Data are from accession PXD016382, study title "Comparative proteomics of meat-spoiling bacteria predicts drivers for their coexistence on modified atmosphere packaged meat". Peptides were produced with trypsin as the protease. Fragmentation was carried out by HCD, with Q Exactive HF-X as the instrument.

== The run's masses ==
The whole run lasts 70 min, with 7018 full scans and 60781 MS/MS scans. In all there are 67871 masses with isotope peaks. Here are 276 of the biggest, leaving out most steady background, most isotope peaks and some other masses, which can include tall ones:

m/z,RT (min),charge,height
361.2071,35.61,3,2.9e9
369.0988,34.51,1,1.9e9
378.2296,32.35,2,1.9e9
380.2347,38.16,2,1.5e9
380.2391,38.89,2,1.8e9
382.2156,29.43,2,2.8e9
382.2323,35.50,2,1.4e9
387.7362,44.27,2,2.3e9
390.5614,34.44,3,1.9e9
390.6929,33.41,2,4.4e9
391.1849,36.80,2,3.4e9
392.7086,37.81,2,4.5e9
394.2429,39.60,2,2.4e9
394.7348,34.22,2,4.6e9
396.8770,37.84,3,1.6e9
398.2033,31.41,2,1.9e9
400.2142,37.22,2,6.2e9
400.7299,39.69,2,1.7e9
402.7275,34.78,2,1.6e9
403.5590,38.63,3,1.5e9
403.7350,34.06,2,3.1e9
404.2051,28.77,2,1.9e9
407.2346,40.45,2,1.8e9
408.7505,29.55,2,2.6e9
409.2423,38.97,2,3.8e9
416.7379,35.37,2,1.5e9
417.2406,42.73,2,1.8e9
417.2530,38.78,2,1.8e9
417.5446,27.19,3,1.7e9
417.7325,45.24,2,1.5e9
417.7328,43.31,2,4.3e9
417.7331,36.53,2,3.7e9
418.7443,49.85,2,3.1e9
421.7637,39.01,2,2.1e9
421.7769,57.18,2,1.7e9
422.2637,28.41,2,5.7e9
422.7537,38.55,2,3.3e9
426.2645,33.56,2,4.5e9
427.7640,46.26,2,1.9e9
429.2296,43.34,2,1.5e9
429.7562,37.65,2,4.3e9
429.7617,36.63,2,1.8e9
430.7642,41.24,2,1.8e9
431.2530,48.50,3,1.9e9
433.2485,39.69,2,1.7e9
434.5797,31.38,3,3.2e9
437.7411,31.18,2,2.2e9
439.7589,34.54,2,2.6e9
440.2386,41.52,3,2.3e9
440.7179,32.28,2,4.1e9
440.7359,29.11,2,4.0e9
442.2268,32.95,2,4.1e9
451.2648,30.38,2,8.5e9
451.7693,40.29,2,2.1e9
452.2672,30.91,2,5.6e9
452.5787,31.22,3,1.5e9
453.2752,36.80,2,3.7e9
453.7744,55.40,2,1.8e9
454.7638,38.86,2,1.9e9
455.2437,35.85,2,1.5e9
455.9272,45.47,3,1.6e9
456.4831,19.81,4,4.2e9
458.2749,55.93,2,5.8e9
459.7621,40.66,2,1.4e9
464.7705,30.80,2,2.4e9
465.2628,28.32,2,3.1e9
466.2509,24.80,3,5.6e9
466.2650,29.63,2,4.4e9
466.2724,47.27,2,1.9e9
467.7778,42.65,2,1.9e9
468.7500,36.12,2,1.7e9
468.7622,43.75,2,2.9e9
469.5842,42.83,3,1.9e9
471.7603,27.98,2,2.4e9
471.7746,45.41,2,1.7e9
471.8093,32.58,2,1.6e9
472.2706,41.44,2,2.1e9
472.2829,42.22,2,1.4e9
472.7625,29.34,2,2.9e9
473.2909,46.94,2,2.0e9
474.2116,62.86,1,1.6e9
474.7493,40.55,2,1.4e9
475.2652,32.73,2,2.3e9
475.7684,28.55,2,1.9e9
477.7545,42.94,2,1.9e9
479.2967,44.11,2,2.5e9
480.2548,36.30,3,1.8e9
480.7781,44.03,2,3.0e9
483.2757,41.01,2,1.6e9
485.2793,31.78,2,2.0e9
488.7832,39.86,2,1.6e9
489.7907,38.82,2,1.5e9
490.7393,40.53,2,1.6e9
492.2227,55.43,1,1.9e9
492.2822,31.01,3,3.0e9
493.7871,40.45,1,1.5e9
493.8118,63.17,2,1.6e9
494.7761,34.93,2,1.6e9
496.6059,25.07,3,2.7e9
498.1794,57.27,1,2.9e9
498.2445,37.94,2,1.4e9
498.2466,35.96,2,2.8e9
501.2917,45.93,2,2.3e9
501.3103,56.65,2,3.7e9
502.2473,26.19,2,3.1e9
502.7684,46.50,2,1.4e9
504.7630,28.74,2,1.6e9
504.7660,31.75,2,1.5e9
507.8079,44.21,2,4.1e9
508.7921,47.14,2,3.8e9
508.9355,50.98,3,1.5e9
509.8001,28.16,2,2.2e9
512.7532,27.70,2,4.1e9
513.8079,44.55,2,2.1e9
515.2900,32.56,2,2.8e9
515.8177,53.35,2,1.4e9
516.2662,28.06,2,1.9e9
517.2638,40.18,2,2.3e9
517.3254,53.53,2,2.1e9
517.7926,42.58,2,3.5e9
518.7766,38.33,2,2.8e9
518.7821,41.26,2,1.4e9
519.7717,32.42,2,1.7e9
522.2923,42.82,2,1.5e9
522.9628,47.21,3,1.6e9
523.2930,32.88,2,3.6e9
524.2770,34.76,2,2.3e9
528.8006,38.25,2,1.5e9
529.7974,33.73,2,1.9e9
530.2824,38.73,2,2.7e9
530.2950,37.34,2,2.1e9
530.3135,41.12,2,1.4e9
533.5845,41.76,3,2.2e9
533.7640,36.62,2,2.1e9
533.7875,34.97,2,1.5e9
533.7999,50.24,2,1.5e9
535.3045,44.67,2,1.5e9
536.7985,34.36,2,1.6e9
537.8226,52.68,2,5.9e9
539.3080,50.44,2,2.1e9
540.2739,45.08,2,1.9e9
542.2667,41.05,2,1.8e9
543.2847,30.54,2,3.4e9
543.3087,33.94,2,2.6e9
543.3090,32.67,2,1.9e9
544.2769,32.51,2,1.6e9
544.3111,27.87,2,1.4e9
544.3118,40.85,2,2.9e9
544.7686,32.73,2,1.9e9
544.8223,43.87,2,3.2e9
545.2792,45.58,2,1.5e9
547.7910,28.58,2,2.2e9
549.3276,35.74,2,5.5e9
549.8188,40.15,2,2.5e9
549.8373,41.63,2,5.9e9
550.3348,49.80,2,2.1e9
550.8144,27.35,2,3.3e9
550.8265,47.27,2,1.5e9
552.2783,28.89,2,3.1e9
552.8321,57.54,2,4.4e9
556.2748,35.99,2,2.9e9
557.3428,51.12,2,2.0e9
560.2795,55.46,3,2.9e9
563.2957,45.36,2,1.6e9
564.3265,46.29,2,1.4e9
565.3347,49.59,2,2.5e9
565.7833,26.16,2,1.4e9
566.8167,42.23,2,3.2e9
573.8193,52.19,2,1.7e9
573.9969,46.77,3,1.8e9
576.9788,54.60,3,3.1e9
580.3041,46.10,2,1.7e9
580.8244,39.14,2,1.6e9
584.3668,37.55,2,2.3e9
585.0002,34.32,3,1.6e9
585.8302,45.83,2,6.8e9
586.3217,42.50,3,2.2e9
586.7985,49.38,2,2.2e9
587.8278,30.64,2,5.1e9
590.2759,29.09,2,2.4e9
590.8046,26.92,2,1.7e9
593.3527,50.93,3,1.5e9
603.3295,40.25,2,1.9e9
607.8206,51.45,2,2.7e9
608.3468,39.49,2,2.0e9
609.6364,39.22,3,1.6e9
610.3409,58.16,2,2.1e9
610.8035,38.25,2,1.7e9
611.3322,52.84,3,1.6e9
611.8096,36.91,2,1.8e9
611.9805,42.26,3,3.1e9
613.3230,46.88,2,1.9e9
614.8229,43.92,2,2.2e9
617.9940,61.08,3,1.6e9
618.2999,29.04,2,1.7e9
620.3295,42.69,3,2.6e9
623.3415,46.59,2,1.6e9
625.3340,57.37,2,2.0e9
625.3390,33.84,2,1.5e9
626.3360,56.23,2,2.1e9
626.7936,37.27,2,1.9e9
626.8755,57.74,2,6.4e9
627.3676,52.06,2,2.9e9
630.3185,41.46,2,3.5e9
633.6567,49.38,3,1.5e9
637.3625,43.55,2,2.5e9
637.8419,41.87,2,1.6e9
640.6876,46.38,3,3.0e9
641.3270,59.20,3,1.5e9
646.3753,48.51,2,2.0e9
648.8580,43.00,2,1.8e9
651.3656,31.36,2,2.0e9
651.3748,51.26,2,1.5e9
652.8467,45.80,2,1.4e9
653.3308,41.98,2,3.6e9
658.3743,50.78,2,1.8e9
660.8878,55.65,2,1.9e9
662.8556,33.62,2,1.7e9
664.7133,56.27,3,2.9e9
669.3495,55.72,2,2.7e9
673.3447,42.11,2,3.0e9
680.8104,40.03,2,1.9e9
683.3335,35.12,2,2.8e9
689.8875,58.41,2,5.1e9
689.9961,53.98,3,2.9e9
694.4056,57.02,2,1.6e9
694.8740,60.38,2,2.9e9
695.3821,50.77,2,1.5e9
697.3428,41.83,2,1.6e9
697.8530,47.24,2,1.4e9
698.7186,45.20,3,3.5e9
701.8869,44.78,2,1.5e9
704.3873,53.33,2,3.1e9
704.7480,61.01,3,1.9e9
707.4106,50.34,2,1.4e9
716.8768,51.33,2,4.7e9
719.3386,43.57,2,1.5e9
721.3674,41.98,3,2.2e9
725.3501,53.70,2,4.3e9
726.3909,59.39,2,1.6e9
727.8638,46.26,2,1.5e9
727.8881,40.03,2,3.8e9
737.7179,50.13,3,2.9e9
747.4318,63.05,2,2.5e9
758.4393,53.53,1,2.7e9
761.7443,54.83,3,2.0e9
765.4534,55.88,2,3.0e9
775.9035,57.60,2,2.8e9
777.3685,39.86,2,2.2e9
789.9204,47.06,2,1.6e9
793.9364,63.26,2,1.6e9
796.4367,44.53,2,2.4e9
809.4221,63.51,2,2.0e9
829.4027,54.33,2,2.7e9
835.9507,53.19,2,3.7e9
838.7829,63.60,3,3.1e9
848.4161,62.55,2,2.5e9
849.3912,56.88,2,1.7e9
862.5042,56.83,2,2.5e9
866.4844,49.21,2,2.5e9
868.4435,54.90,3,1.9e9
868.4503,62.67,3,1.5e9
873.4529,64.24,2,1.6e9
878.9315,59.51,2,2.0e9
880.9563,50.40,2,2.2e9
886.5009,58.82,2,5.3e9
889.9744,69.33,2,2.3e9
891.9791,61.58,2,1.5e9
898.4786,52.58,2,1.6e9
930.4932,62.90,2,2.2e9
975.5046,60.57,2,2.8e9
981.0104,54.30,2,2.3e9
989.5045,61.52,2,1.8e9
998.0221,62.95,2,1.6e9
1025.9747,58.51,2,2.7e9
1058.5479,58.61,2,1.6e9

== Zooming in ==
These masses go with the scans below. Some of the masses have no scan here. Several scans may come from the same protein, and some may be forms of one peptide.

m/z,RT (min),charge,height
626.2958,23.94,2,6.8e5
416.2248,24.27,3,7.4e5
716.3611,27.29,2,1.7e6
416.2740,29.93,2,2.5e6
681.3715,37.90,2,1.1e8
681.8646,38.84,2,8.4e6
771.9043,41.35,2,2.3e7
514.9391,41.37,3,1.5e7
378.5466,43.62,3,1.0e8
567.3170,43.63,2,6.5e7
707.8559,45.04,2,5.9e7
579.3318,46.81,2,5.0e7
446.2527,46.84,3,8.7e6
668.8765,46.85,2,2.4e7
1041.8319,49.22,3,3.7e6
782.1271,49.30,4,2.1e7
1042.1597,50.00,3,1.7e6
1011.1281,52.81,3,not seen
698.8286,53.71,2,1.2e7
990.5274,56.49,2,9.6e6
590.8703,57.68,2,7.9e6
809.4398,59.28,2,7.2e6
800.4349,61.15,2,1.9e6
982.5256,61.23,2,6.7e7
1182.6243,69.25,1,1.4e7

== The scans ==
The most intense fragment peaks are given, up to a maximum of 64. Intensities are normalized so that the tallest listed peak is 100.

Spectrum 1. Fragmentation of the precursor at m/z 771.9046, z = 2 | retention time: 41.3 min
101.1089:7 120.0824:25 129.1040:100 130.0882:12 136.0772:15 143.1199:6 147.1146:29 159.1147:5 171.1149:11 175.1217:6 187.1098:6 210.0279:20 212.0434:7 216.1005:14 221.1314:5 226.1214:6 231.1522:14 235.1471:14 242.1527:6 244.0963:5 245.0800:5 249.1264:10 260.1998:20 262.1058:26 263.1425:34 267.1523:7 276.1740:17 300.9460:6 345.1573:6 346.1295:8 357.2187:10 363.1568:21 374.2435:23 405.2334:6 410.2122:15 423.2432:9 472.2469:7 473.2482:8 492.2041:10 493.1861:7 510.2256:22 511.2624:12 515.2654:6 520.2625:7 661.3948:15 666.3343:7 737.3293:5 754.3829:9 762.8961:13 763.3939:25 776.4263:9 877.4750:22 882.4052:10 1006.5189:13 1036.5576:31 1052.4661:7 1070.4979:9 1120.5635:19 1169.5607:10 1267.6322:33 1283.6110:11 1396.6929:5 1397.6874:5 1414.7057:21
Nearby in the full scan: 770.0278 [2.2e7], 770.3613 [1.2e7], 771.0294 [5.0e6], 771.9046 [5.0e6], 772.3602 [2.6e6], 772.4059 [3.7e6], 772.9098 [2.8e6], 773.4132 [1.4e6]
ID: KFFNETDSTVNLK
Match confidence: very strong, 99%
Ion assignments: 147.1146 is y1, 260.1998 is y2, 374.2435 is y3, 661.3948 is y6, 776.4263 is y7, 877.4750 is y8, 1006.5189 is y9, 1120.5635 is y10, 1267.6322 is y11, 1414.7057 is y12, 276.1740 is b2, 423.2432 is b3, 666.3343 is b5, 882.4052 is b7, 1070.4979 is b9, 1169.5607 is b10, 1283.6110 is b11, 1396.6929 is b12, 129.1040 is y1-H2O, 130.0882 is y1-NH3, 357.2187 is y3-NH3, 1397.6874 is y12-NH3, 405.2334 is b3-H2O, 520.2625 is b4-NH3, 101.1089 is a1, 762.8961 is p-H2O^2+, 763.3939 is p-NH3^2+, 216.1005 is internal NE-CO, 244.0963 is internal NE, 346.1295 is internal ETD, 120.0824 is imm F

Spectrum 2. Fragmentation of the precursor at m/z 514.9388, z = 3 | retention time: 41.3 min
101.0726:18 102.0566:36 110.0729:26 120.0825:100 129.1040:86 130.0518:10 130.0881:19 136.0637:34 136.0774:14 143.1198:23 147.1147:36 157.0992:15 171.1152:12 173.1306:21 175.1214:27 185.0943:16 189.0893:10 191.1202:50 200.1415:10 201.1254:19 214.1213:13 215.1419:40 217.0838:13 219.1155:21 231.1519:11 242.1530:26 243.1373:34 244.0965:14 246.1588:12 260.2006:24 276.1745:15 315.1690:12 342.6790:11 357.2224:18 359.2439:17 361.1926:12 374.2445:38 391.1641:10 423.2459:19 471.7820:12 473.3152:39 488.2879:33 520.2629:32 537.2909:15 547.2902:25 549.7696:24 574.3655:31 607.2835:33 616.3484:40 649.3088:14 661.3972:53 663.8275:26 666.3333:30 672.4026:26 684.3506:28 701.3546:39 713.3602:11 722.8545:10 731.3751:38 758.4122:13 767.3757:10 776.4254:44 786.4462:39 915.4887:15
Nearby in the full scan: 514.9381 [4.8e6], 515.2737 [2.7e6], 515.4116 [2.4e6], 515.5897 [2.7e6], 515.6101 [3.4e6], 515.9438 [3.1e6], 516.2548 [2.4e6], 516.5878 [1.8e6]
The same neutral mass as scan 1, in a different charge state and at about the same time. Shared peaks include that scan's b2, b3, b5, y1, y2, y3, y6 and y7.
ID: KFFNETDSTVNLK
Match confidence: very strong, 99%
Ion assignments: 147.1147 is y1, 260.2006 is y2, 374.2445 is y3, 473.3152 is y4, 574.3655 is y5, 661.3972 is y6, 776.4254 is y7, 276.1745 is b2, 423.2459 is b3, 537.2909 is b4, 666.3333 is b5, 767.3757 is b6, 129.1040 is y1-H2O, 130.0881 is y1-NH3, 357.2224 is y3-NH3, 758.4122 is y7-H2O, 520.2629 is b4-NH3, 649.3088 is b5-NH3, 315.1690 is internal TVN, 391.1641 is internal FNE, 102.0566 is imm E, 120.0825 is imm F

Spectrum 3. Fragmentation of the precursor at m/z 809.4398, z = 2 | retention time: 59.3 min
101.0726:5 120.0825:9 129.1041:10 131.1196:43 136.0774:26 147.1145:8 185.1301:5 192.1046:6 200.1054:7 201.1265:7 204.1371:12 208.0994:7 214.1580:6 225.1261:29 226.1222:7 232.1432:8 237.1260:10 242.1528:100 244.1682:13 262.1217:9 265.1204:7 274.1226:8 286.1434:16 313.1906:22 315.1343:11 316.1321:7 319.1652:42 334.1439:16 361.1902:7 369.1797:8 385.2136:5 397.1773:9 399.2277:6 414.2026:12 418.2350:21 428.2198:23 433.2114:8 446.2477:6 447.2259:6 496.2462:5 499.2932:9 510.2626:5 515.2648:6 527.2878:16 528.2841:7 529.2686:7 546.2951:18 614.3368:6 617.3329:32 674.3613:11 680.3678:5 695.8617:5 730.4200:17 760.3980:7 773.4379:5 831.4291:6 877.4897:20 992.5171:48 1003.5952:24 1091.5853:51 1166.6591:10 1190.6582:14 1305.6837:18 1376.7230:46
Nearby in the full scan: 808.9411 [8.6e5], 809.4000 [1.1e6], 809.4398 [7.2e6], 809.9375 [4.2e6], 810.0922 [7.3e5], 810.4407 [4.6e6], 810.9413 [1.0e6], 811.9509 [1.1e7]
ID: LQADVVDFLAQVN(+0.98)GK
Match confidence: very strong, 99%
Ion assignments: 147.1145 is y1, 204.1371 is y2, 319.1652 is y3, 418.2350 is y4, 546.2951 is y5, 617.3329 is y6, 730.4200 is y7, 877.4897 is y8, 992.5171 is y9, 1091.5853 is y10, 1190.6582 is y11, 1305.6837 is y12, 1376.7230 is y13, 242.1528 is b2, 313.1906 is b3, 428.2198 is b4, 527.2878 is b5, 129.1041 is y1-H2O, 529.2686 is y5-NH3, 225.1261 is b2-NH3, 510.2626 is b5-NH3, 214.1580 is a2, 499.2932 is a5, 185.1301 is internal LA, 200.1054 is internal QA, 286.1434 is internal ADV, 315.1343 is internal QAD, 385.2136 is internal ADVV, 414.2026 is internal QADV, 447.2259 is internal DFLA, 101.0726 is imm Q, 120.0825 is imm F

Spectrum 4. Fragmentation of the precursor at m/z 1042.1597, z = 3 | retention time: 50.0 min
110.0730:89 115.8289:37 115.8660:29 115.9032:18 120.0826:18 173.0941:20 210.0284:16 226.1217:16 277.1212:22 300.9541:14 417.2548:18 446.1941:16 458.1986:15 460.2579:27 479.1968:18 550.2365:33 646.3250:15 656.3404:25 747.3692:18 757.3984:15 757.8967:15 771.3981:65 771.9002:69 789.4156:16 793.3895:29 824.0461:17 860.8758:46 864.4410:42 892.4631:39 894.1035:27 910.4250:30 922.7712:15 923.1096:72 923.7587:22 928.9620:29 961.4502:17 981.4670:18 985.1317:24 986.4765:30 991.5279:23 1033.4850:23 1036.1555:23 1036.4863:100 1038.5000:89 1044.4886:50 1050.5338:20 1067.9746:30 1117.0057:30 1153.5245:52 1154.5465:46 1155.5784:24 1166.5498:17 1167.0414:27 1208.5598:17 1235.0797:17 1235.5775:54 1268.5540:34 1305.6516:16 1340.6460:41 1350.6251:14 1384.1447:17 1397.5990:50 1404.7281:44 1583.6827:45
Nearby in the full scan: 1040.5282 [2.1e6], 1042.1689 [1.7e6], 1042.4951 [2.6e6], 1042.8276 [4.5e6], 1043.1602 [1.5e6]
ID: ATADSPIHVVAENVHWEDN(+0.98)GAYTGETSPR
Match confidence: very strong, 99%
Ion assignments: 460.2579 is y4, 646.3250 is y6, 747.3692 is y7, 910.4250 is y8, 981.4670 is y9, 1038.5000 is y10, 1153.5245 is y11, 1268.5540 is y12, 1397.5990 is y13, 1583.6827 is y14, 860.8758 is y15^2+, 1117.0057 is y20^2+, 1166.5498 is y21^2+, 1235.0797 is y22^2+, 173.0941 is b2, 446.1941 is b5, 656.3404 is b7, 793.3895 is b8, 892.4631 is b9, 991.5279 is b10, 1305.6516 is b13, 1404.7281 is b14, 771.3981 is b15^2+, 864.4410 is b16^2+, 928.9620 is b17^2+, 986.4765 is b18^2+, 226.1217 is b3-H2O, 1036.1555 is p-H2O^3+, 1036.4863 is p-NH3^3+, 110.0730 is imm H, 771.9002 is b15^2+ 13C, 1167.0414 is y21^2+ 13C

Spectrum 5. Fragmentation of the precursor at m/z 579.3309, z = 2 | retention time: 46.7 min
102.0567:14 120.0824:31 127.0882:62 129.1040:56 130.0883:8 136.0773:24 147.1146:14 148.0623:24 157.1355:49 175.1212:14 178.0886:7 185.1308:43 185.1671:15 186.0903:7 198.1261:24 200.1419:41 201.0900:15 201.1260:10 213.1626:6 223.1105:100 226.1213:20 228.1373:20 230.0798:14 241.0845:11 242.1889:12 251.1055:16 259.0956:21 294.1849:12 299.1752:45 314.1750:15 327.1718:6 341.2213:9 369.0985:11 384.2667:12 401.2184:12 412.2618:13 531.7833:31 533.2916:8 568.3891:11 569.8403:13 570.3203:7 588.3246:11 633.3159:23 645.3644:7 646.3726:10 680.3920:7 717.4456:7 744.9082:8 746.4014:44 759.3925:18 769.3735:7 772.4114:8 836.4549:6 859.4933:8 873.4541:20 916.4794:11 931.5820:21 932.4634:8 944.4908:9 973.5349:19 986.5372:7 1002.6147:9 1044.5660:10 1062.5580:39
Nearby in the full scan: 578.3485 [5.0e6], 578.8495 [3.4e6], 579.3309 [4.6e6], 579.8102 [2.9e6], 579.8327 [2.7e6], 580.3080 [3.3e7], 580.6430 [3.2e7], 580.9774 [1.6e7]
ID: LANILKVEEE
Match confidence: very strong, 99%
Ion assignments: 148.0623 is y1, 633.3159 is y5, 746.4014 is y6, 859.4933 is y7, 973.5349 is y8, 1044.5660 is y9, 185.1308 is b2, 299.1752 is b3, 412.2618 is b4, 259.0956 is y2-H2O, 157.1355 is a2, 384.2667 is a4, 570.3203 is p-H2O^2+, 341.2213 is internal NIL, 102.0567 is imm E

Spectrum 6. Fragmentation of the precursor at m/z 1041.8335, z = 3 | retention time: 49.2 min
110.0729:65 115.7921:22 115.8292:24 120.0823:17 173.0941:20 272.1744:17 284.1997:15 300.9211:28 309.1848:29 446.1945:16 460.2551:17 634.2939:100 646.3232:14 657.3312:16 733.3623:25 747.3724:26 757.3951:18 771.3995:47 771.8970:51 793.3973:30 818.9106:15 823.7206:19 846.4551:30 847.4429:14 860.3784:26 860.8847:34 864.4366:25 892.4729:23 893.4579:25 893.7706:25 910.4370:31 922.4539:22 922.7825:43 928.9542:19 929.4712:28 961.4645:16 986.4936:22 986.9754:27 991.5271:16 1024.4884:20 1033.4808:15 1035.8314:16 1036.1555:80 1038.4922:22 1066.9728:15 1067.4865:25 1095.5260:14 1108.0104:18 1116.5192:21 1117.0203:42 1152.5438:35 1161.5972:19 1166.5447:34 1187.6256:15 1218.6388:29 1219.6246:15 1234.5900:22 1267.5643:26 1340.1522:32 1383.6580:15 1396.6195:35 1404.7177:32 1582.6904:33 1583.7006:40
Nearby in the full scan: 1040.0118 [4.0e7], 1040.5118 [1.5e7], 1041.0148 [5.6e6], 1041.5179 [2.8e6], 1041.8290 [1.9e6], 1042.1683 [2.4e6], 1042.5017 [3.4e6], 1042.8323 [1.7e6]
Against scan 4, the neutral mass is about 0.98 Da lighter. The peaks in common include that scan's b15^2+, b16^2+, b17^2+, y4, y6, y7, y8 and y10. Shifted by that mass, divided by the ion's charge: scan 4's y11 to 1152.5438, y12 to 1267.5643, y13 to 1396.6195, y14 to 1582.6904, y15^2+ to 860.3784.
ID: ATADSPIHVVAENVHWEDNGAYTGETSPR
Match confidence: very strong, 99%
Ion assignments: 272.1744 is y2, 460.2551 is y4, 646.3232 is y6, 747.3724 is y7, 910.4370 is y8, 1038.4922 is y10, 1152.5438 is y11, 1267.5643 is y12, 634.2939 is y12^2+, 1396.6195 is y13, 1582.6904 is y14, 860.3784 is y15^2+, 1066.9728 is y19^2+, 1116.5192 is y20^2+, 1234.5900 is y22^2+, 173.0941 is b2, 446.1945 is b5, 793.3973 is b8, 892.4729 is b9, 991.5271 is b10, 1404.7177 is b14, 771.3995 is b15^2+, 864.4366 is b16^2+, 928.9542 is b17^2+, 1108.0104 is y20-NH3^2+, 1035.8314 is p-H2O^3+, 1036.1555 is p-NH3^3+, 110.0729 is imm H, 771.8970 is b15^2+ 13C, 860.8847 is y15^2+ 13C, 1117.0203 is y20^2+ 13C, 1583.7006 is y14 13C

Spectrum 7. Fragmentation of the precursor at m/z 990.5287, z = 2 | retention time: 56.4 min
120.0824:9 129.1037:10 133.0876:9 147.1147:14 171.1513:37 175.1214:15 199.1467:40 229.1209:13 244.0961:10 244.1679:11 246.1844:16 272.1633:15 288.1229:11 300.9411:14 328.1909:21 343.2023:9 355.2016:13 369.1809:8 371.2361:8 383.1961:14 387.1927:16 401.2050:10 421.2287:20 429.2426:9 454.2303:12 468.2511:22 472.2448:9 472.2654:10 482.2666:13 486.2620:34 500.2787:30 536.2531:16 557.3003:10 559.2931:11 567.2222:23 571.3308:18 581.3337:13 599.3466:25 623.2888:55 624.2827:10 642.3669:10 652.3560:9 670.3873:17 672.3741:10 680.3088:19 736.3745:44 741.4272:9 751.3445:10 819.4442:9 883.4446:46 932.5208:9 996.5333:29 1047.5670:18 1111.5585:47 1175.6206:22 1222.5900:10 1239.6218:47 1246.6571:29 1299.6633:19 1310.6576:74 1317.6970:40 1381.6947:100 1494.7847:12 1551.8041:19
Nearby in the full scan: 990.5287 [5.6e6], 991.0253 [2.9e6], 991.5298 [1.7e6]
ID: VVETGIAAQDLFLSDM(+15.99)VR
Match confidence: strong, 90%
Ion assignments: 175.1214 is y1, 421.2287 is y3, 536.2531 is y4, 623.2888 is y5, 736.3745 is y6, 883.4446 is y7, 996.5333 is y8, 1111.5585 is y9, 1239.6218 is y10, 1310.6576 is y11, 1381.6947 is y12, 1494.7847 is y13, 1551.8041 is y14, 199.1467 is b2, 328.1909 is b3, 429.2426 is b4, 486.2620 is b5, 599.3466 is b6, 670.3873 is b7, 741.4272 is b8, 559.2931 is y5-CH4SO, 672.3741 is y6-CH4SO, 819.4442 is y7-CH4SO, 1047.5670 is y9-CH4SO, 1175.6206 is y10-CH4SO, 1222.5900 is y10-NH3, 1246.6571 is y11-CH4SO, 1317.6970 is y12-CH4SO, 468.2511 is b5-H2O, 581.3337 is b6-H2O, 171.1513 is a2, 229.1209 is internal VE, 244.0961 is internal QD, 272.1633 is internal TGI, 288.1229 is internal ETG, 343.2023 is internal TGIA, 387.1927 is internal VETG, 401.2050 is internal ETGI, 120.0824 is imm F

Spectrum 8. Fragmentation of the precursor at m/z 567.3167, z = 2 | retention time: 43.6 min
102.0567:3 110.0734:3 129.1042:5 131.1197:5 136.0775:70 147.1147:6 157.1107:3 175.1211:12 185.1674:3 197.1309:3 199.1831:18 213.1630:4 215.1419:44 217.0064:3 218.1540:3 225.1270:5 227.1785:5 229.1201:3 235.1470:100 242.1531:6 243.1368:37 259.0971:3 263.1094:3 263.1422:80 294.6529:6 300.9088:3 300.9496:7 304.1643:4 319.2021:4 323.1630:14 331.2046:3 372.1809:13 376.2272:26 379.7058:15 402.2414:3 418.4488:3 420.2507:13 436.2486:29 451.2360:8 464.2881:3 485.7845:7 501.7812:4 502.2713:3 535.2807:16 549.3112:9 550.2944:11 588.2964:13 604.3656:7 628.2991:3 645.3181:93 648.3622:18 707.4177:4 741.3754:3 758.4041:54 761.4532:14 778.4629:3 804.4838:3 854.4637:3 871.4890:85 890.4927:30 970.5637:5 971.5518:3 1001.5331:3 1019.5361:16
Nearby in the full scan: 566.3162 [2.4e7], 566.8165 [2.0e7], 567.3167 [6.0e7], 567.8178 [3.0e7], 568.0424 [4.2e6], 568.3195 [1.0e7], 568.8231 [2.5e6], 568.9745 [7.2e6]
ID: YVLIGHFER
Match confidence: very strong, 99%
Ion assignments: 175.1211 is y1, 304.1643 is y2, 451.2360 is y3, 588.2964 is y4, 294.6529 is y4^2+, 645.3181 is y5, 323.1630 is y5^2+, 758.4041 is y6, 379.7058 is y6^2+, 871.4890 is y7, 436.2486 is y7^2+, 970.5637 is y8, 485.7845 is y8^2+, 263.1422 is b2, 376.2272 is b3, 157.1107 is y1-H2O, 741.3754 is y6-NH3, 854.4637 is y7-NH3, 235.1470 is a2, 185.1674 is internal VL-CO, 199.1831 is internal LI-CO, 213.1630 is internal VL, 227.1785 is internal LI, 102.0567 is imm E, 110.0734 is imm H, 136.0775 is imm Y
Apparently also in the isolation window: IEELLDTTAK (2+, m/z 566.82): 147.1147 is y1, 218.1540 is y2, 243.1368 is b2, 319.2021 is y3, 372.1809 is b3, 420.2507 is y4, 535.2807 is y5, 648.3622 is y6, 761.4532 is y7, 890.4927 is y8, 1019.5361 is y9

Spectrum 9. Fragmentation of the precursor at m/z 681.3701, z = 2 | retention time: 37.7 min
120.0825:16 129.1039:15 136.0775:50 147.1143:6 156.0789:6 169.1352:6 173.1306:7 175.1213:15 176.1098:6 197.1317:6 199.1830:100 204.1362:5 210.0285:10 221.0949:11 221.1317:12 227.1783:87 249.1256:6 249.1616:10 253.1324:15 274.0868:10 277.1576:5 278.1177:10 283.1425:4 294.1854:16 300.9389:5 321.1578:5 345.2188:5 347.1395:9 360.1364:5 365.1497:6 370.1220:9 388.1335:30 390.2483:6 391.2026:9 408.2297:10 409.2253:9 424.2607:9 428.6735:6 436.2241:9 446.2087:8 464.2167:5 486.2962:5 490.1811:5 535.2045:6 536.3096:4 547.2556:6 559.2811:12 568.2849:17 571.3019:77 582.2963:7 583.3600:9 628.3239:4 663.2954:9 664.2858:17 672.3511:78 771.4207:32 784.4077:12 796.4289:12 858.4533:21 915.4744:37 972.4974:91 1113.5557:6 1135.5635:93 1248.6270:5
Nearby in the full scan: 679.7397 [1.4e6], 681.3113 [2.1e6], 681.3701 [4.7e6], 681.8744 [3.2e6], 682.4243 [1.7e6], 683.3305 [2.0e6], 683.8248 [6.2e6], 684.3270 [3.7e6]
ID: ILYGGSVTPNNAR
Match confidence: very strong, 99%
Ion assignments: 175.1213 is y1, 571.3019 is y5, 672.3511 is y6, 771.4207 is y7, 858.4533 is y8, 915.4744 is y9, 972.4974 is y10, 1135.5635 is y11, 568.2849 is y11^2+, 227.1783 is b2, 390.2483 is b3, 559.2811 is y11-H2O^2+, 199.1830 is a2, 221.0949 is internal YG, 249.1616 is internal LY-CO, 277.1576 is internal LY, 278.1177 is internal YGG, 365.1497 is internal YGGS, 391.2026 is internal LYGG, 136.0775 is imm Y

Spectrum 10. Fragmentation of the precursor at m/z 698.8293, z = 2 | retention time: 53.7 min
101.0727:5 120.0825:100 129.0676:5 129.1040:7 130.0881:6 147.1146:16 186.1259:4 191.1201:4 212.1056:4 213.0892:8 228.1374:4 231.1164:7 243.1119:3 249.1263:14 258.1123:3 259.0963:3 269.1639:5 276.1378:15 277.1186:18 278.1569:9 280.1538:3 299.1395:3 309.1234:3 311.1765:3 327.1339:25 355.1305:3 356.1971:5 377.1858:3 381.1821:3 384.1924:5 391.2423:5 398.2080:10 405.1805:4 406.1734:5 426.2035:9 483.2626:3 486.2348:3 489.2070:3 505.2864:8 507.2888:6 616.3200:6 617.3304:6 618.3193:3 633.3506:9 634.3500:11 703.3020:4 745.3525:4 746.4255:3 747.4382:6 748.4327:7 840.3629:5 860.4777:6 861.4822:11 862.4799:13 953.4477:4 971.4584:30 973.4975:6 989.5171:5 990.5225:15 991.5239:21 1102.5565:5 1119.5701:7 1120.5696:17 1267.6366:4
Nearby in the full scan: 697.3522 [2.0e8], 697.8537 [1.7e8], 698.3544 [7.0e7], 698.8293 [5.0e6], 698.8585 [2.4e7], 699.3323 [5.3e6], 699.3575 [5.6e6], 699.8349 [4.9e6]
ID: DPNVPEFDVDHI
Match confidence: very strong, 99%
Ion assignments: 269.1639 is y2, 384.1924 is y3, 483.2626 is y4, 971.4584 is y8, 486.2348 is y8^2+, 213.0892 is b2, 327.1339 is b3, 426.2035 is b4, 953.4477 is y8-H2O, 309.1234 is b3-H2O, 299.1395 is a3, 398.2080 is a4, 311.1765 is internal PNV, 489.2070 is internal PEFD, 703.3020 is internal PEFDVD, 120.0825 is imm F
Apparently also in the isolation window: GAFEENIQNLMK (2+, m/z 697.35): 129.0676 is b2, 147.1146 is y1, 276.1378 is b3, 278.1569 is y2, 391.2423 is y3, 405.1805 is b4, 505.2864 is y4, 633.3506 is y5, 860.4777 is y7, 989.5171 is y8

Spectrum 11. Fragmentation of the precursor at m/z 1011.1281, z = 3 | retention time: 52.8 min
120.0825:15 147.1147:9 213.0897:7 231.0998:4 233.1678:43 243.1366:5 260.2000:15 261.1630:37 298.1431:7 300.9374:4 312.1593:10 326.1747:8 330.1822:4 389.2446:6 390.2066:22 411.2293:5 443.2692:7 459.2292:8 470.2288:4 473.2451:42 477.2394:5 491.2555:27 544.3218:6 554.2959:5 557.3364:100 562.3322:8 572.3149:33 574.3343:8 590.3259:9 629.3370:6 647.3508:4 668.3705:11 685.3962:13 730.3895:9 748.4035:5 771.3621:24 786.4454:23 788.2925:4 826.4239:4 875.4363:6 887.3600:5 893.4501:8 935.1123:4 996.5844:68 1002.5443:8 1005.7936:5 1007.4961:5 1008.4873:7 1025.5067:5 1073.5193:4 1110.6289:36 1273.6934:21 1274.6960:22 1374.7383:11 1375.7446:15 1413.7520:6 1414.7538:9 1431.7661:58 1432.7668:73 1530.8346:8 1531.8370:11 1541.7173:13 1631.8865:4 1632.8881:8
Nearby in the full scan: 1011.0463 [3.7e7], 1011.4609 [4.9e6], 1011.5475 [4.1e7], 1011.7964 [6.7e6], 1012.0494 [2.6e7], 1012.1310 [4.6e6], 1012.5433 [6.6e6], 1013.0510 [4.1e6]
ID: unidentified

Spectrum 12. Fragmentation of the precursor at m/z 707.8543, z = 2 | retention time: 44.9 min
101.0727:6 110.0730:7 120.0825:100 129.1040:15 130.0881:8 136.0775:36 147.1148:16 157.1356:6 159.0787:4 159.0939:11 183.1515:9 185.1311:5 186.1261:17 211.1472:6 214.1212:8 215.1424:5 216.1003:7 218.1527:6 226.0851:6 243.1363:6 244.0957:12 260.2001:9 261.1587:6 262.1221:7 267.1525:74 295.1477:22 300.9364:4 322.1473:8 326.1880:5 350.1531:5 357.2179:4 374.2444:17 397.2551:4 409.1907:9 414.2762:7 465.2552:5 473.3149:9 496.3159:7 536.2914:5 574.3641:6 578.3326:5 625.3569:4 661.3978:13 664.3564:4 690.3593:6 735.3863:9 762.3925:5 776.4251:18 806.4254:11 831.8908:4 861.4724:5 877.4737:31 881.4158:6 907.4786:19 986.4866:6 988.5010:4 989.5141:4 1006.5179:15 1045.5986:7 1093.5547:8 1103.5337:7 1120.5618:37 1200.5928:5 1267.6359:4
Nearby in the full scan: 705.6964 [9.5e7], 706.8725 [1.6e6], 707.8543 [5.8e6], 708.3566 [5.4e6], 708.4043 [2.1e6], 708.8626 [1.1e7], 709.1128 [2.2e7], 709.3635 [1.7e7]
Against scan 2, this peptide measures about 128.10 Da lighter. The peaks in common include scan 2's y1, y2, y3, y4, y5, y6 and y7. Moved by the same mass: that scan's b3 to 295.1477 (b2 here), b4 to 409.1907 (b3 here).
ID: FFNETDSTVNLK
Match confidence: very strong, 99%
Ion assignments: 147.1148 is y1, 260.2001 is y2, 374.2444 is y3, 473.3149 is y4, 574.3641 is y5, 661.3978 is y6, 776.4251 is y7, 877.4737 is y8, 1006.5179 is y9, 1120.5618 is y10, 1267.6359 is y11, 295.1477 is b2, 409.1907 is b3, 129.1040 is y1-H2O, 130.0881 is y1-NH3, 357.2179 is y3-NH3, 988.5010 is y9-H2O, 1103.5337 is y10-NH3, 267.1525 is a2, 186.1261 is internal VN-CO, 214.1212 is internal VN, 216.1003 is internal NE-CO, 226.0851 is internal NE-H2O, 244.0957 is internal NE, 262.1221 is internal FN, 120.0825 is imm F

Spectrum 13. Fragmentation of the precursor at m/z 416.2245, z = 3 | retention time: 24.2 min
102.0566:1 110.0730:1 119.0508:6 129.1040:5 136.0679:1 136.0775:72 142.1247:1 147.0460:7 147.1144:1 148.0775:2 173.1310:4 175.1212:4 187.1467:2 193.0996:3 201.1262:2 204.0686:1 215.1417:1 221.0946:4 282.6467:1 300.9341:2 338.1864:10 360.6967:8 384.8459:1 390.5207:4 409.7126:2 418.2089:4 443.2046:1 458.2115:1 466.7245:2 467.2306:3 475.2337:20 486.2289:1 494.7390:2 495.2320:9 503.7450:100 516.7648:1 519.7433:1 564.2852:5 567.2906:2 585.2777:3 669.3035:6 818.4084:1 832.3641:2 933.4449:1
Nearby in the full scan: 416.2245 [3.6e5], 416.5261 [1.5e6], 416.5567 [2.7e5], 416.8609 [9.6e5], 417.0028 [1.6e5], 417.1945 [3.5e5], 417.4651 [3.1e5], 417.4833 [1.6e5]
ID: ITVDDKHYQK
Match confidence: very strong, 99%
Ion assignments: 147.1144 is y1, 409.7126 is y6^2+, 933.4449 is y7, 467.2306 is y7^2+, 516.7648 is y8^2+, 567.2906 is y9^2+, 215.1417 is b2, 129.1040 is y1-H2O, 187.1467 is a2, 110.0730 is imm H, 136.0775 is imm Y

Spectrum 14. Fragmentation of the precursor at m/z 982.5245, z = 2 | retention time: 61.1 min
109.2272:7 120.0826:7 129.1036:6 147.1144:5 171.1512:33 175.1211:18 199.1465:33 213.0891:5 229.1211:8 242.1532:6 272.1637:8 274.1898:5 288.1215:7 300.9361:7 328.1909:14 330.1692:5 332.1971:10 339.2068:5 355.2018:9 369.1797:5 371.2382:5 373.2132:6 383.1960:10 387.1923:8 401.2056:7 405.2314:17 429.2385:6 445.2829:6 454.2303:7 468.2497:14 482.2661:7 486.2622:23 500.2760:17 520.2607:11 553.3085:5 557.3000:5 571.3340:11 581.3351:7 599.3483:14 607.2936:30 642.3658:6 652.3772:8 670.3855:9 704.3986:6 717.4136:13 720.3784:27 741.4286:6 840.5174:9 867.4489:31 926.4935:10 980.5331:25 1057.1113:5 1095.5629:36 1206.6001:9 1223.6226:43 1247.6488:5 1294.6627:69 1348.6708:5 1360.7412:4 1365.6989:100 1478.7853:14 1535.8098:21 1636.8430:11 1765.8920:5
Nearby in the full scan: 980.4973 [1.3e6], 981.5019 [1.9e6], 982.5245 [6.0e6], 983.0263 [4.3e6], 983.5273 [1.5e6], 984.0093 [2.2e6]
Against scan 7, the neutral mass is about 16.01 Da lighter. The peaks in common include that scan's b2, b3, b4, b5, b6, b7, b8 and y1. Moved by the same mass: that scan's y5 to 607.2936, y6 to 720.3784, y7 to 867.4489, y8 to 980.5331, y9 to 1095.5629.
ID: VVETGIAAQDLFLSDMVR
Match confidence: very strong, 99%
Ion assignments: 175.1211 is y1, 274.1898 is y2, 405.2314 is y3, 520.2607 is y4, 607.2936 is y5, 720.3784 is y6, 867.4489 is y7, 980.5331 is y8, 1095.5629 is y9, 1223.6226 is y10, 1294.6627 is y11, 1365.6989 is y12, 1478.7853 is y13, 1535.8098 is y14, 1636.8430 is y15, 1765.8920 is y16, 199.1465 is b2, 328.1909 is b3, 429.2385 is b4, 486.2622 is b5, 599.3483 is b6, 670.3855 is b7, 741.4286 is b8, 1206.6001 is y10-NH3, 1348.6708 is y12-NH3, 468.2497 is b5-H2O, 581.3351 is b6-H2O, 652.3772 is b7-H2O, 171.1512 is a2, 229.1211 is internal VE, 242.1532 is internal GIA, 272.1637 is internal TGI, 288.1215 is internal ETG, 330.1692 is internal VET, 387.1923 is internal VETG, 401.2056 is internal ETGI, 120.0826 is imm F

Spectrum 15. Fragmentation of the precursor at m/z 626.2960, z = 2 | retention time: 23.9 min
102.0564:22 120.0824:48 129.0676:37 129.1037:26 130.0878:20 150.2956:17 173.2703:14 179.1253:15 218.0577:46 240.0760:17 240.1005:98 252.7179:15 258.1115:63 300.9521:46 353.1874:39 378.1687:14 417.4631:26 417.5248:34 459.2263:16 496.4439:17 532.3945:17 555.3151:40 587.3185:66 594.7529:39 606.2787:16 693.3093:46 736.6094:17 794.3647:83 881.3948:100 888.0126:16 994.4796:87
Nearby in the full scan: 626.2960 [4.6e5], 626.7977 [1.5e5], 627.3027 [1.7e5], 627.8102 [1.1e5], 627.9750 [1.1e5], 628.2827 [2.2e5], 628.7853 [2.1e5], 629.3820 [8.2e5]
ID: EQLSTSEENSK
Match confidence: very strong, 98%
Ion assignments: 606.2787 is y5, 693.3093 is y6, 794.3647 is y7, 881.3948 is y8, 994.4796 is y9, 258.1115 is b2, 129.1037 is y1-H2O, 130.0878 is y1-NH3, 459.2263 is y4-H2O, 240.1005 is b2-H2O, 353.1874 is b3-H2O, 102.0564 is a1

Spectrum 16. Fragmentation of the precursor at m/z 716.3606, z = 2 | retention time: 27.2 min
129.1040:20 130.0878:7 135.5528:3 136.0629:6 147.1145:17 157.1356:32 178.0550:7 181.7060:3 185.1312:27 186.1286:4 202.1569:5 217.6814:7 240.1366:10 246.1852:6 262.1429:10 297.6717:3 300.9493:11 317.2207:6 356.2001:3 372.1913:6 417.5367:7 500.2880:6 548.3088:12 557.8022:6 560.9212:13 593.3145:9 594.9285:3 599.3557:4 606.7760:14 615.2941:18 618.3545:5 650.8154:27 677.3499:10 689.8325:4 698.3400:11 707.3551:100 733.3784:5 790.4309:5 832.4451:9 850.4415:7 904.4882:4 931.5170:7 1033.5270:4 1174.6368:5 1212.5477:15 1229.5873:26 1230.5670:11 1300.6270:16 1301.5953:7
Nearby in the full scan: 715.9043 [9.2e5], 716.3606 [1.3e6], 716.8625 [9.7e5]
ID: none found

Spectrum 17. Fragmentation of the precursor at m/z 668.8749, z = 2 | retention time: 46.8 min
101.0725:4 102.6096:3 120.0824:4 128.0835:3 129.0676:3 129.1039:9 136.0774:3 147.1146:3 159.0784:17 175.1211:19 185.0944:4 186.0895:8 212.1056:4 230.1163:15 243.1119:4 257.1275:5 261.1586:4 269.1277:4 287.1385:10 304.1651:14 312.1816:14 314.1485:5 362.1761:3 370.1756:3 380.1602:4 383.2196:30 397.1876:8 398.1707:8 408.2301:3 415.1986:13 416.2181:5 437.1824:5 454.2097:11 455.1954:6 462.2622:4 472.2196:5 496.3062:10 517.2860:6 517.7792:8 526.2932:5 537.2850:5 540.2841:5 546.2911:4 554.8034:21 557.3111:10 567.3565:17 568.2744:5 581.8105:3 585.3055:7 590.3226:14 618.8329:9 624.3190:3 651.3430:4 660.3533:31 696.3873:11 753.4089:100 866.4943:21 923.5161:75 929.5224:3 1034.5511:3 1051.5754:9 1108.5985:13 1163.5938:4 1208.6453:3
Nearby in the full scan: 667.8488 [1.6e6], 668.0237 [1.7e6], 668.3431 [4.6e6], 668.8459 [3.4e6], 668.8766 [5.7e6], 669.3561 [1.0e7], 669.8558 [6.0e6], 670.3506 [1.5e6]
ID: KPTDFQLVFNK
Match confidence: strong, 90%
Ion assignments: 147.1146 is y1, 261.1586 is y2, 408.2301 is y3, 1208.6453 is y10, 929.5224 is b8, 129.1039 is y1-H2O, 101.0725 is imm Q, 120.0824 is imm F

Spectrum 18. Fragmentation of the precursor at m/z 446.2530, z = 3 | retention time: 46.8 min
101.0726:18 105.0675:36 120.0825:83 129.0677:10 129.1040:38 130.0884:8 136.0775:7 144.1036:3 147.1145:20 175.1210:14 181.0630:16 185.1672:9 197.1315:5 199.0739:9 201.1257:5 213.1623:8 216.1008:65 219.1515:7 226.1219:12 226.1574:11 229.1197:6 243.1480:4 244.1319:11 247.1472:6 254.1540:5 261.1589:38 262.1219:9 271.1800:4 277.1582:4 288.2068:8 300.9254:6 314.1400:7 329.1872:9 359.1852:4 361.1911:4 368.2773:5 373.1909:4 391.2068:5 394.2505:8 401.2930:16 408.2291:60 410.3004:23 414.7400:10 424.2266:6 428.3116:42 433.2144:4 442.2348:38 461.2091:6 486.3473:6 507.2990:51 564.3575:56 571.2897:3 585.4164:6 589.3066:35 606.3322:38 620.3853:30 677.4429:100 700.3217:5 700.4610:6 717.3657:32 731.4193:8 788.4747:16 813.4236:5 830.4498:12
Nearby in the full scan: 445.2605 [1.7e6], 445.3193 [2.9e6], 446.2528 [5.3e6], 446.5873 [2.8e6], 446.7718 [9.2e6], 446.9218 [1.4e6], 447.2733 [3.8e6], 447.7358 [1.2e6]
The same neutral mass as scan 17, in a different charge state and at about the same time. Recurring here: that scan's y1, y2 and y3.
ID: KPTDFQLVFNK
Match confidence: very strong, 99%
Ion assignments: 147.1145 is y1, 261.1589 is y2, 408.2291 is y3, 507.2990 is y4, 254.1540 is y4^2+, 620.3853 is y5, 226.1574 is b2, 442.2348 is b4, 589.3066 is b5, 717.3657 is b6, 359.1852 is b6^2+, 830.4498 is b7, 129.1040 is y1-H2O, 130.0884 is y1-NH3, 243.1480 is y2-H2O, 244.1319 is y2-NH3, 391.2068 is y3-NH3, 731.4193 is y6-NH3, 105.0675 is b2-NH3^2+, 424.2266 is b4-H2O, 571.2897 is b5-H2O, 813.4236 is b7-NH3, 185.1672 is internal LV-CO, 213.1623 is internal LV, 219.1515 is internal VF-CO, 247.1472 is internal VF, 262.1219 is internal FN, 314.1400 is internal PTD, 361.1911 is internal VFN, 461.2091 is internal PTDF, 101.0726 is imm Q, 120.0825 is imm F
Apparently also in the isolation window: SQLYLLR (2+, m/z 446.77): 175.1210 is y1, 216.1008 is b2, 288.2068 is y2, 329.1872 is b3, 401.2930 is y3, 564.3575 is y4, 677.4429 is y5

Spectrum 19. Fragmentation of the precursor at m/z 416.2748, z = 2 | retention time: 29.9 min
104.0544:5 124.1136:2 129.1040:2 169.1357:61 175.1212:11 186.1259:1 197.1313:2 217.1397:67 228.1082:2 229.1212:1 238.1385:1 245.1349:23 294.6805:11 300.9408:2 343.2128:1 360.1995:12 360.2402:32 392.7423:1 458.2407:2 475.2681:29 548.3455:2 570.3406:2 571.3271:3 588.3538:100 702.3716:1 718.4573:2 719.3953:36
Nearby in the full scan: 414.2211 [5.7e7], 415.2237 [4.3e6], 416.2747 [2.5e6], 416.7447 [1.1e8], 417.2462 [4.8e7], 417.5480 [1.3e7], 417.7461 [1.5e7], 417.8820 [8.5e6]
ID: LGISVSKK
Match confidence: weak, 55%
Ion assignments: 548.3455 is y5, 718.4573 is y7, 343.2128 is b7^2+

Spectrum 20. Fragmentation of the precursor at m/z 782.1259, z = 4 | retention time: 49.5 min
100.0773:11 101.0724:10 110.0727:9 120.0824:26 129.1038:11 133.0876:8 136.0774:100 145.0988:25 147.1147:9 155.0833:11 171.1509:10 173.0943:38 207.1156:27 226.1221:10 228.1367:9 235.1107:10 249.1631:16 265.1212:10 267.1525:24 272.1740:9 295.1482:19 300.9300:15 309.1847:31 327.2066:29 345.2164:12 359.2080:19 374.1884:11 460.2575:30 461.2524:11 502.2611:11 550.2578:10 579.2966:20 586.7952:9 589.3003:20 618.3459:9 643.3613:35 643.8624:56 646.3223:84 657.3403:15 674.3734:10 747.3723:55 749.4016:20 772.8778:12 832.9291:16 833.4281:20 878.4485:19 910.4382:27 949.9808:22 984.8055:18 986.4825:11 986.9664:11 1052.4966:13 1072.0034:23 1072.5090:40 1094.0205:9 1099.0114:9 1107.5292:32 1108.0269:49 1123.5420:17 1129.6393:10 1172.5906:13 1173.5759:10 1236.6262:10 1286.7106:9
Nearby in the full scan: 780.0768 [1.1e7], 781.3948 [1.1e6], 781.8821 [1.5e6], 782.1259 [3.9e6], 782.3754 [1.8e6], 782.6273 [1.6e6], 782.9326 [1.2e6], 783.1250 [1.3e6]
ID: ATADSPIHVVAENVHWEDNGAYTGETSPR via the M+2 peak
Match confidence: moderate, 70%
Not ruled out: ATADSPIHVVAENVHWEDN(+0.98)GAYTGETSPR via the M+1 peak [very weak, 10%]; ATADSPIHVVAEN(+0.98)VHWEDNGAYTGETSPR via the M+1 peak [very weak, 10%]
The extra dalton could be deamidation or an isotope peak.
Ion assignments for the leading candidate: 272.1740 is y2, 359.2080 is y3, 460.2575 is y4, 589.3003 is y5, 646.3223 is y6, 747.3723 is y7, 374.1884 is y7^2+, 910.4382 is y8, 173.0943 is b2, 986.4825 is b18^2+, 1072.0034 is b20^2+, 1107.5292 is b21^2+, 155.0833 is b2-H2O, 226.1221 is b3-H2O, 1099.0114 is b21-NH3^2+, 145.0988 is a2, 207.1156 is internal AY-CO, 235.1107 is internal AY, 265.1212 is internal YT, 110.0727 is imm H, 136.0774 is imm Y, 1072.5090 is b20^2+ 13C, 1108.0269 is b21^2+ 13C

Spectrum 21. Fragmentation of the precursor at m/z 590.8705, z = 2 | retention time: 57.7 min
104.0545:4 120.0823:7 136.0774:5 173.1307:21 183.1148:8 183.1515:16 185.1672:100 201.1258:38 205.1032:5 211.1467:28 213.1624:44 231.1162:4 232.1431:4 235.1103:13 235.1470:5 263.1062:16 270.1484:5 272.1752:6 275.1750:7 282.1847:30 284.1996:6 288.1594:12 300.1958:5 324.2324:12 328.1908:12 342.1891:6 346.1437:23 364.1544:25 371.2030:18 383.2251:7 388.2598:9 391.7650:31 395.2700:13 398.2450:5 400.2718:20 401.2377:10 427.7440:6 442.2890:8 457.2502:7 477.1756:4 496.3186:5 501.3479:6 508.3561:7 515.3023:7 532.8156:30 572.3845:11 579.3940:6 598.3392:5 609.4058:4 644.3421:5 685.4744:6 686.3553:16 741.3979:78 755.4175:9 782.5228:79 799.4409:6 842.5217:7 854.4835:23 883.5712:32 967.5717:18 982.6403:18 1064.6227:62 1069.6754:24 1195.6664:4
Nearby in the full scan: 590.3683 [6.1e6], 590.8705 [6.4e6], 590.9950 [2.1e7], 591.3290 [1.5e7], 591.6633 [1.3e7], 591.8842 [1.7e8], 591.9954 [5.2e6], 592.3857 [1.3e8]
ID: not identified

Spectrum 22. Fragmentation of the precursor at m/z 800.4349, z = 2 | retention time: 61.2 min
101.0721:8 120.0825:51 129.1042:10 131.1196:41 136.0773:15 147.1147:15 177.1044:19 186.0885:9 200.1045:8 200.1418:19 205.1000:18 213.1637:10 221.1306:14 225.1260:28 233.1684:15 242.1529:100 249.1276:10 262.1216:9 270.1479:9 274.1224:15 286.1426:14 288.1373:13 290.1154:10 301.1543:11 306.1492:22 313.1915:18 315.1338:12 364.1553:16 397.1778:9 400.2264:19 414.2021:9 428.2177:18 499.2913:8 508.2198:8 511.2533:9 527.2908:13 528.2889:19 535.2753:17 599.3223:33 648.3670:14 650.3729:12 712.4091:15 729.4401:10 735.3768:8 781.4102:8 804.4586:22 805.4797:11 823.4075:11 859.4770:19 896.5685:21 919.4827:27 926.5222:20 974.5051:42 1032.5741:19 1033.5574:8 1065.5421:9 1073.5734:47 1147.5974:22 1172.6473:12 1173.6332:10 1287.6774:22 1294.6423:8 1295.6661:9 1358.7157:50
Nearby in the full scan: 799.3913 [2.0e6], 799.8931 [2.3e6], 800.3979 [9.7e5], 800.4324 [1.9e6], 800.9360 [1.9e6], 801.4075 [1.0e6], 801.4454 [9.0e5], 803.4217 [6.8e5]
Against scan 3, this peptide measures about 18.01 Da lighter. Shared peaks include that scan's b2, b3, b4, b5 and y1. Moved by the same mass: scan 3's y3 to 301.1543, y4 to 400.2264, y6 to 599.3223, y7 to 712.4091, y8 to 859.4770.
ID: LQADVVDFLAQVN(-17.03)GK
Match confidence: moderate, 70%
Ion assignments: 147.1147 is y1, 301.1543 is y3, 400.2264 is y4, 599.3223 is y6, 712.4091 is y7, 859.4770 is y8, 974.5051 is y9, 1073.5734 is y10, 1172.6473 is y11, 1287.6774 is y12, 1358.7157 is y13, 242.1529 is b2, 313.1915 is b3, 428.2177 is b4, 527.2908 is b5, 129.1042 is y1-H2O, 511.2533 is y5-NH3, 528.2889 is y10-H2O^2+, 735.3768 is y14-NH3^2+, 225.1260 is b2-NH3, 499.2913 is a5, 200.1045 is internal QA, 286.1426 is internal ADV, 315.1338 is internal QAD, 414.2021 is internal QADV, 101.0721 is imm Q, 120.0825 is imm F

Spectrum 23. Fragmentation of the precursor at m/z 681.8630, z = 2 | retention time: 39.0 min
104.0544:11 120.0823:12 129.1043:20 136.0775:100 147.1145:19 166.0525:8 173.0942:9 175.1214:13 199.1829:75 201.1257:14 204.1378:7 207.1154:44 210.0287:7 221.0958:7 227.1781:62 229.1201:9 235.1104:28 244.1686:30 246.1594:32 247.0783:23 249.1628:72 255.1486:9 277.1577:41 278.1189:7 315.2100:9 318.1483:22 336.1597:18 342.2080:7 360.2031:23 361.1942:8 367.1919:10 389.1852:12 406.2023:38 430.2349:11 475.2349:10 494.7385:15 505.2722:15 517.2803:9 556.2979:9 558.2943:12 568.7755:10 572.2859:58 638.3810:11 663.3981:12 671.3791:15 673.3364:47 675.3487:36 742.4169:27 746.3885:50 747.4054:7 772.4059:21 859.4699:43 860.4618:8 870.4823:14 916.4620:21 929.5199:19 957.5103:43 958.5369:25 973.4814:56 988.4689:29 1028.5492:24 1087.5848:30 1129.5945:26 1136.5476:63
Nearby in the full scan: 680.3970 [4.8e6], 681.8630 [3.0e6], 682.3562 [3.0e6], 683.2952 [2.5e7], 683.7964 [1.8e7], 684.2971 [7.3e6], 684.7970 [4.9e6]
Compared with scan 9, the neutral mass is about 0.99 Da heavier. The peaks in common include scan 9's b2 and y1. Shifted by that mass: scan 9's y5 to 572.2859, y6 to 673.3364, y7 to 772.4059, y9 to 916.4620, y10 to 973.4814.
ID: ILYGGSVTPN(+0.98)NAR
Match confidence: strong, 85%
Not ruled out: ILYGGSVTPNN(+0.98)AR [very weak, 10%]
Localization is not certain.
Ion assignments for the leading candidate: 175.1214 is y1, 246.1594 is y2, 360.2031 is y3, 475.2349 is y4, 572.2859 is y5, 673.3364 is y6, 772.4059 is y7, 916.4620 is y9, 973.4814 is y10, 1136.5476 is y11, 568.7755 is y11^2+, 227.1781 is b2, 870.4823 is b9-H2O, 199.1829 is a2, 278.1189 is internal YGG, 136.0775 is imm Y

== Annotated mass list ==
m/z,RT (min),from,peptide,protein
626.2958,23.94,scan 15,EQLSTSEENSK,"CSN1S2 of Bos taurus, a contaminant"
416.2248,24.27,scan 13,ITVDDKHYQK,"CSN1S2 of Bos taurus, a contaminant"
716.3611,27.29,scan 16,unassigned,-
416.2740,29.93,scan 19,LGISVSKK (uncertain),"rnpA, if the peptide is right"
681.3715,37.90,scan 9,ILYGGSVTPNNAR,tpiA
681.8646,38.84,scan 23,ILYGGSVTPN(+0.98)NAR (site uncertain),tpiA
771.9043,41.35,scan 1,KFFNETDSTVNLK,tpiA
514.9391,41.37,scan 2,KFFNETDSTVNLK,tpiA
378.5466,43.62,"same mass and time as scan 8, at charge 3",YVLIGHFER,tpiA
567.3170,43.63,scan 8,YVLIGHFER,tpiA
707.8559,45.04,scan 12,FFNETDSTVNLK,tpiA
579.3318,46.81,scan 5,LANILKVEEE,rnpA
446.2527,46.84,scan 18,KPTDFQLVFNK,rnpA
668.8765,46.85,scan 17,KPTDFQLVFNK,rnpA
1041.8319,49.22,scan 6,ATADSPIHVVAENVHWEDNGAYTGETSPR,tpiA
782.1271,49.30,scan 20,ATADSPIHVVAENVHWEDNGAYTGETSPR via the M+2 peak (uncertain),tpiA
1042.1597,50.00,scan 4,ATADSPIHVVAENVHWEDN(+0.98)GAYTGETSPR,tpiA
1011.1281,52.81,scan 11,unassigned,-
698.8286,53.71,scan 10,DPNVPEFDVDHI,tpiA
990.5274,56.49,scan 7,VVETGIAAQDLFLSDM(+15.99)VR,tpiA
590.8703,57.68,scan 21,unassigned,-
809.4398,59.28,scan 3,LQADVVDFLAQVN(+0.98)GK,tpiA
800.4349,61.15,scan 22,LQADVVDFLAQVN(-17.03)GK (uncertain),"tpiA, if the peptide is right"
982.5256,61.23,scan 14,VVETGIAAQDLFLSDMVR,tpiA
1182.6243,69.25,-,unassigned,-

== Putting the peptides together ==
- Scans 1, 2, 3, 4, 6, 7, 8, 9, 10, 12, 14, 20 and 23: 8 peptides of Triosephosphate isomerase (tpiA, A0AB35G0L4). These scans cover residues 22-36, 42-88, 97-105, 107-119, 215-227 and 259-270 of its 270 residues. Scan 22 may belong here too.
- Scans 5, 17 and 18: 2 peptides of Ribonuclease P protein component (rnpA, A0AB35FYM7). These scans cover residues 9-19 and 107-116 of its 116 residues. Scan 19 may belong here too.
- Scans 13 and 15: 2 peptides of Alpha-S2-casein (CSN1S2, P02663, Bos taurus), a common contaminant. These scans cover residues 86-95 and 141-151 of its 222 residues.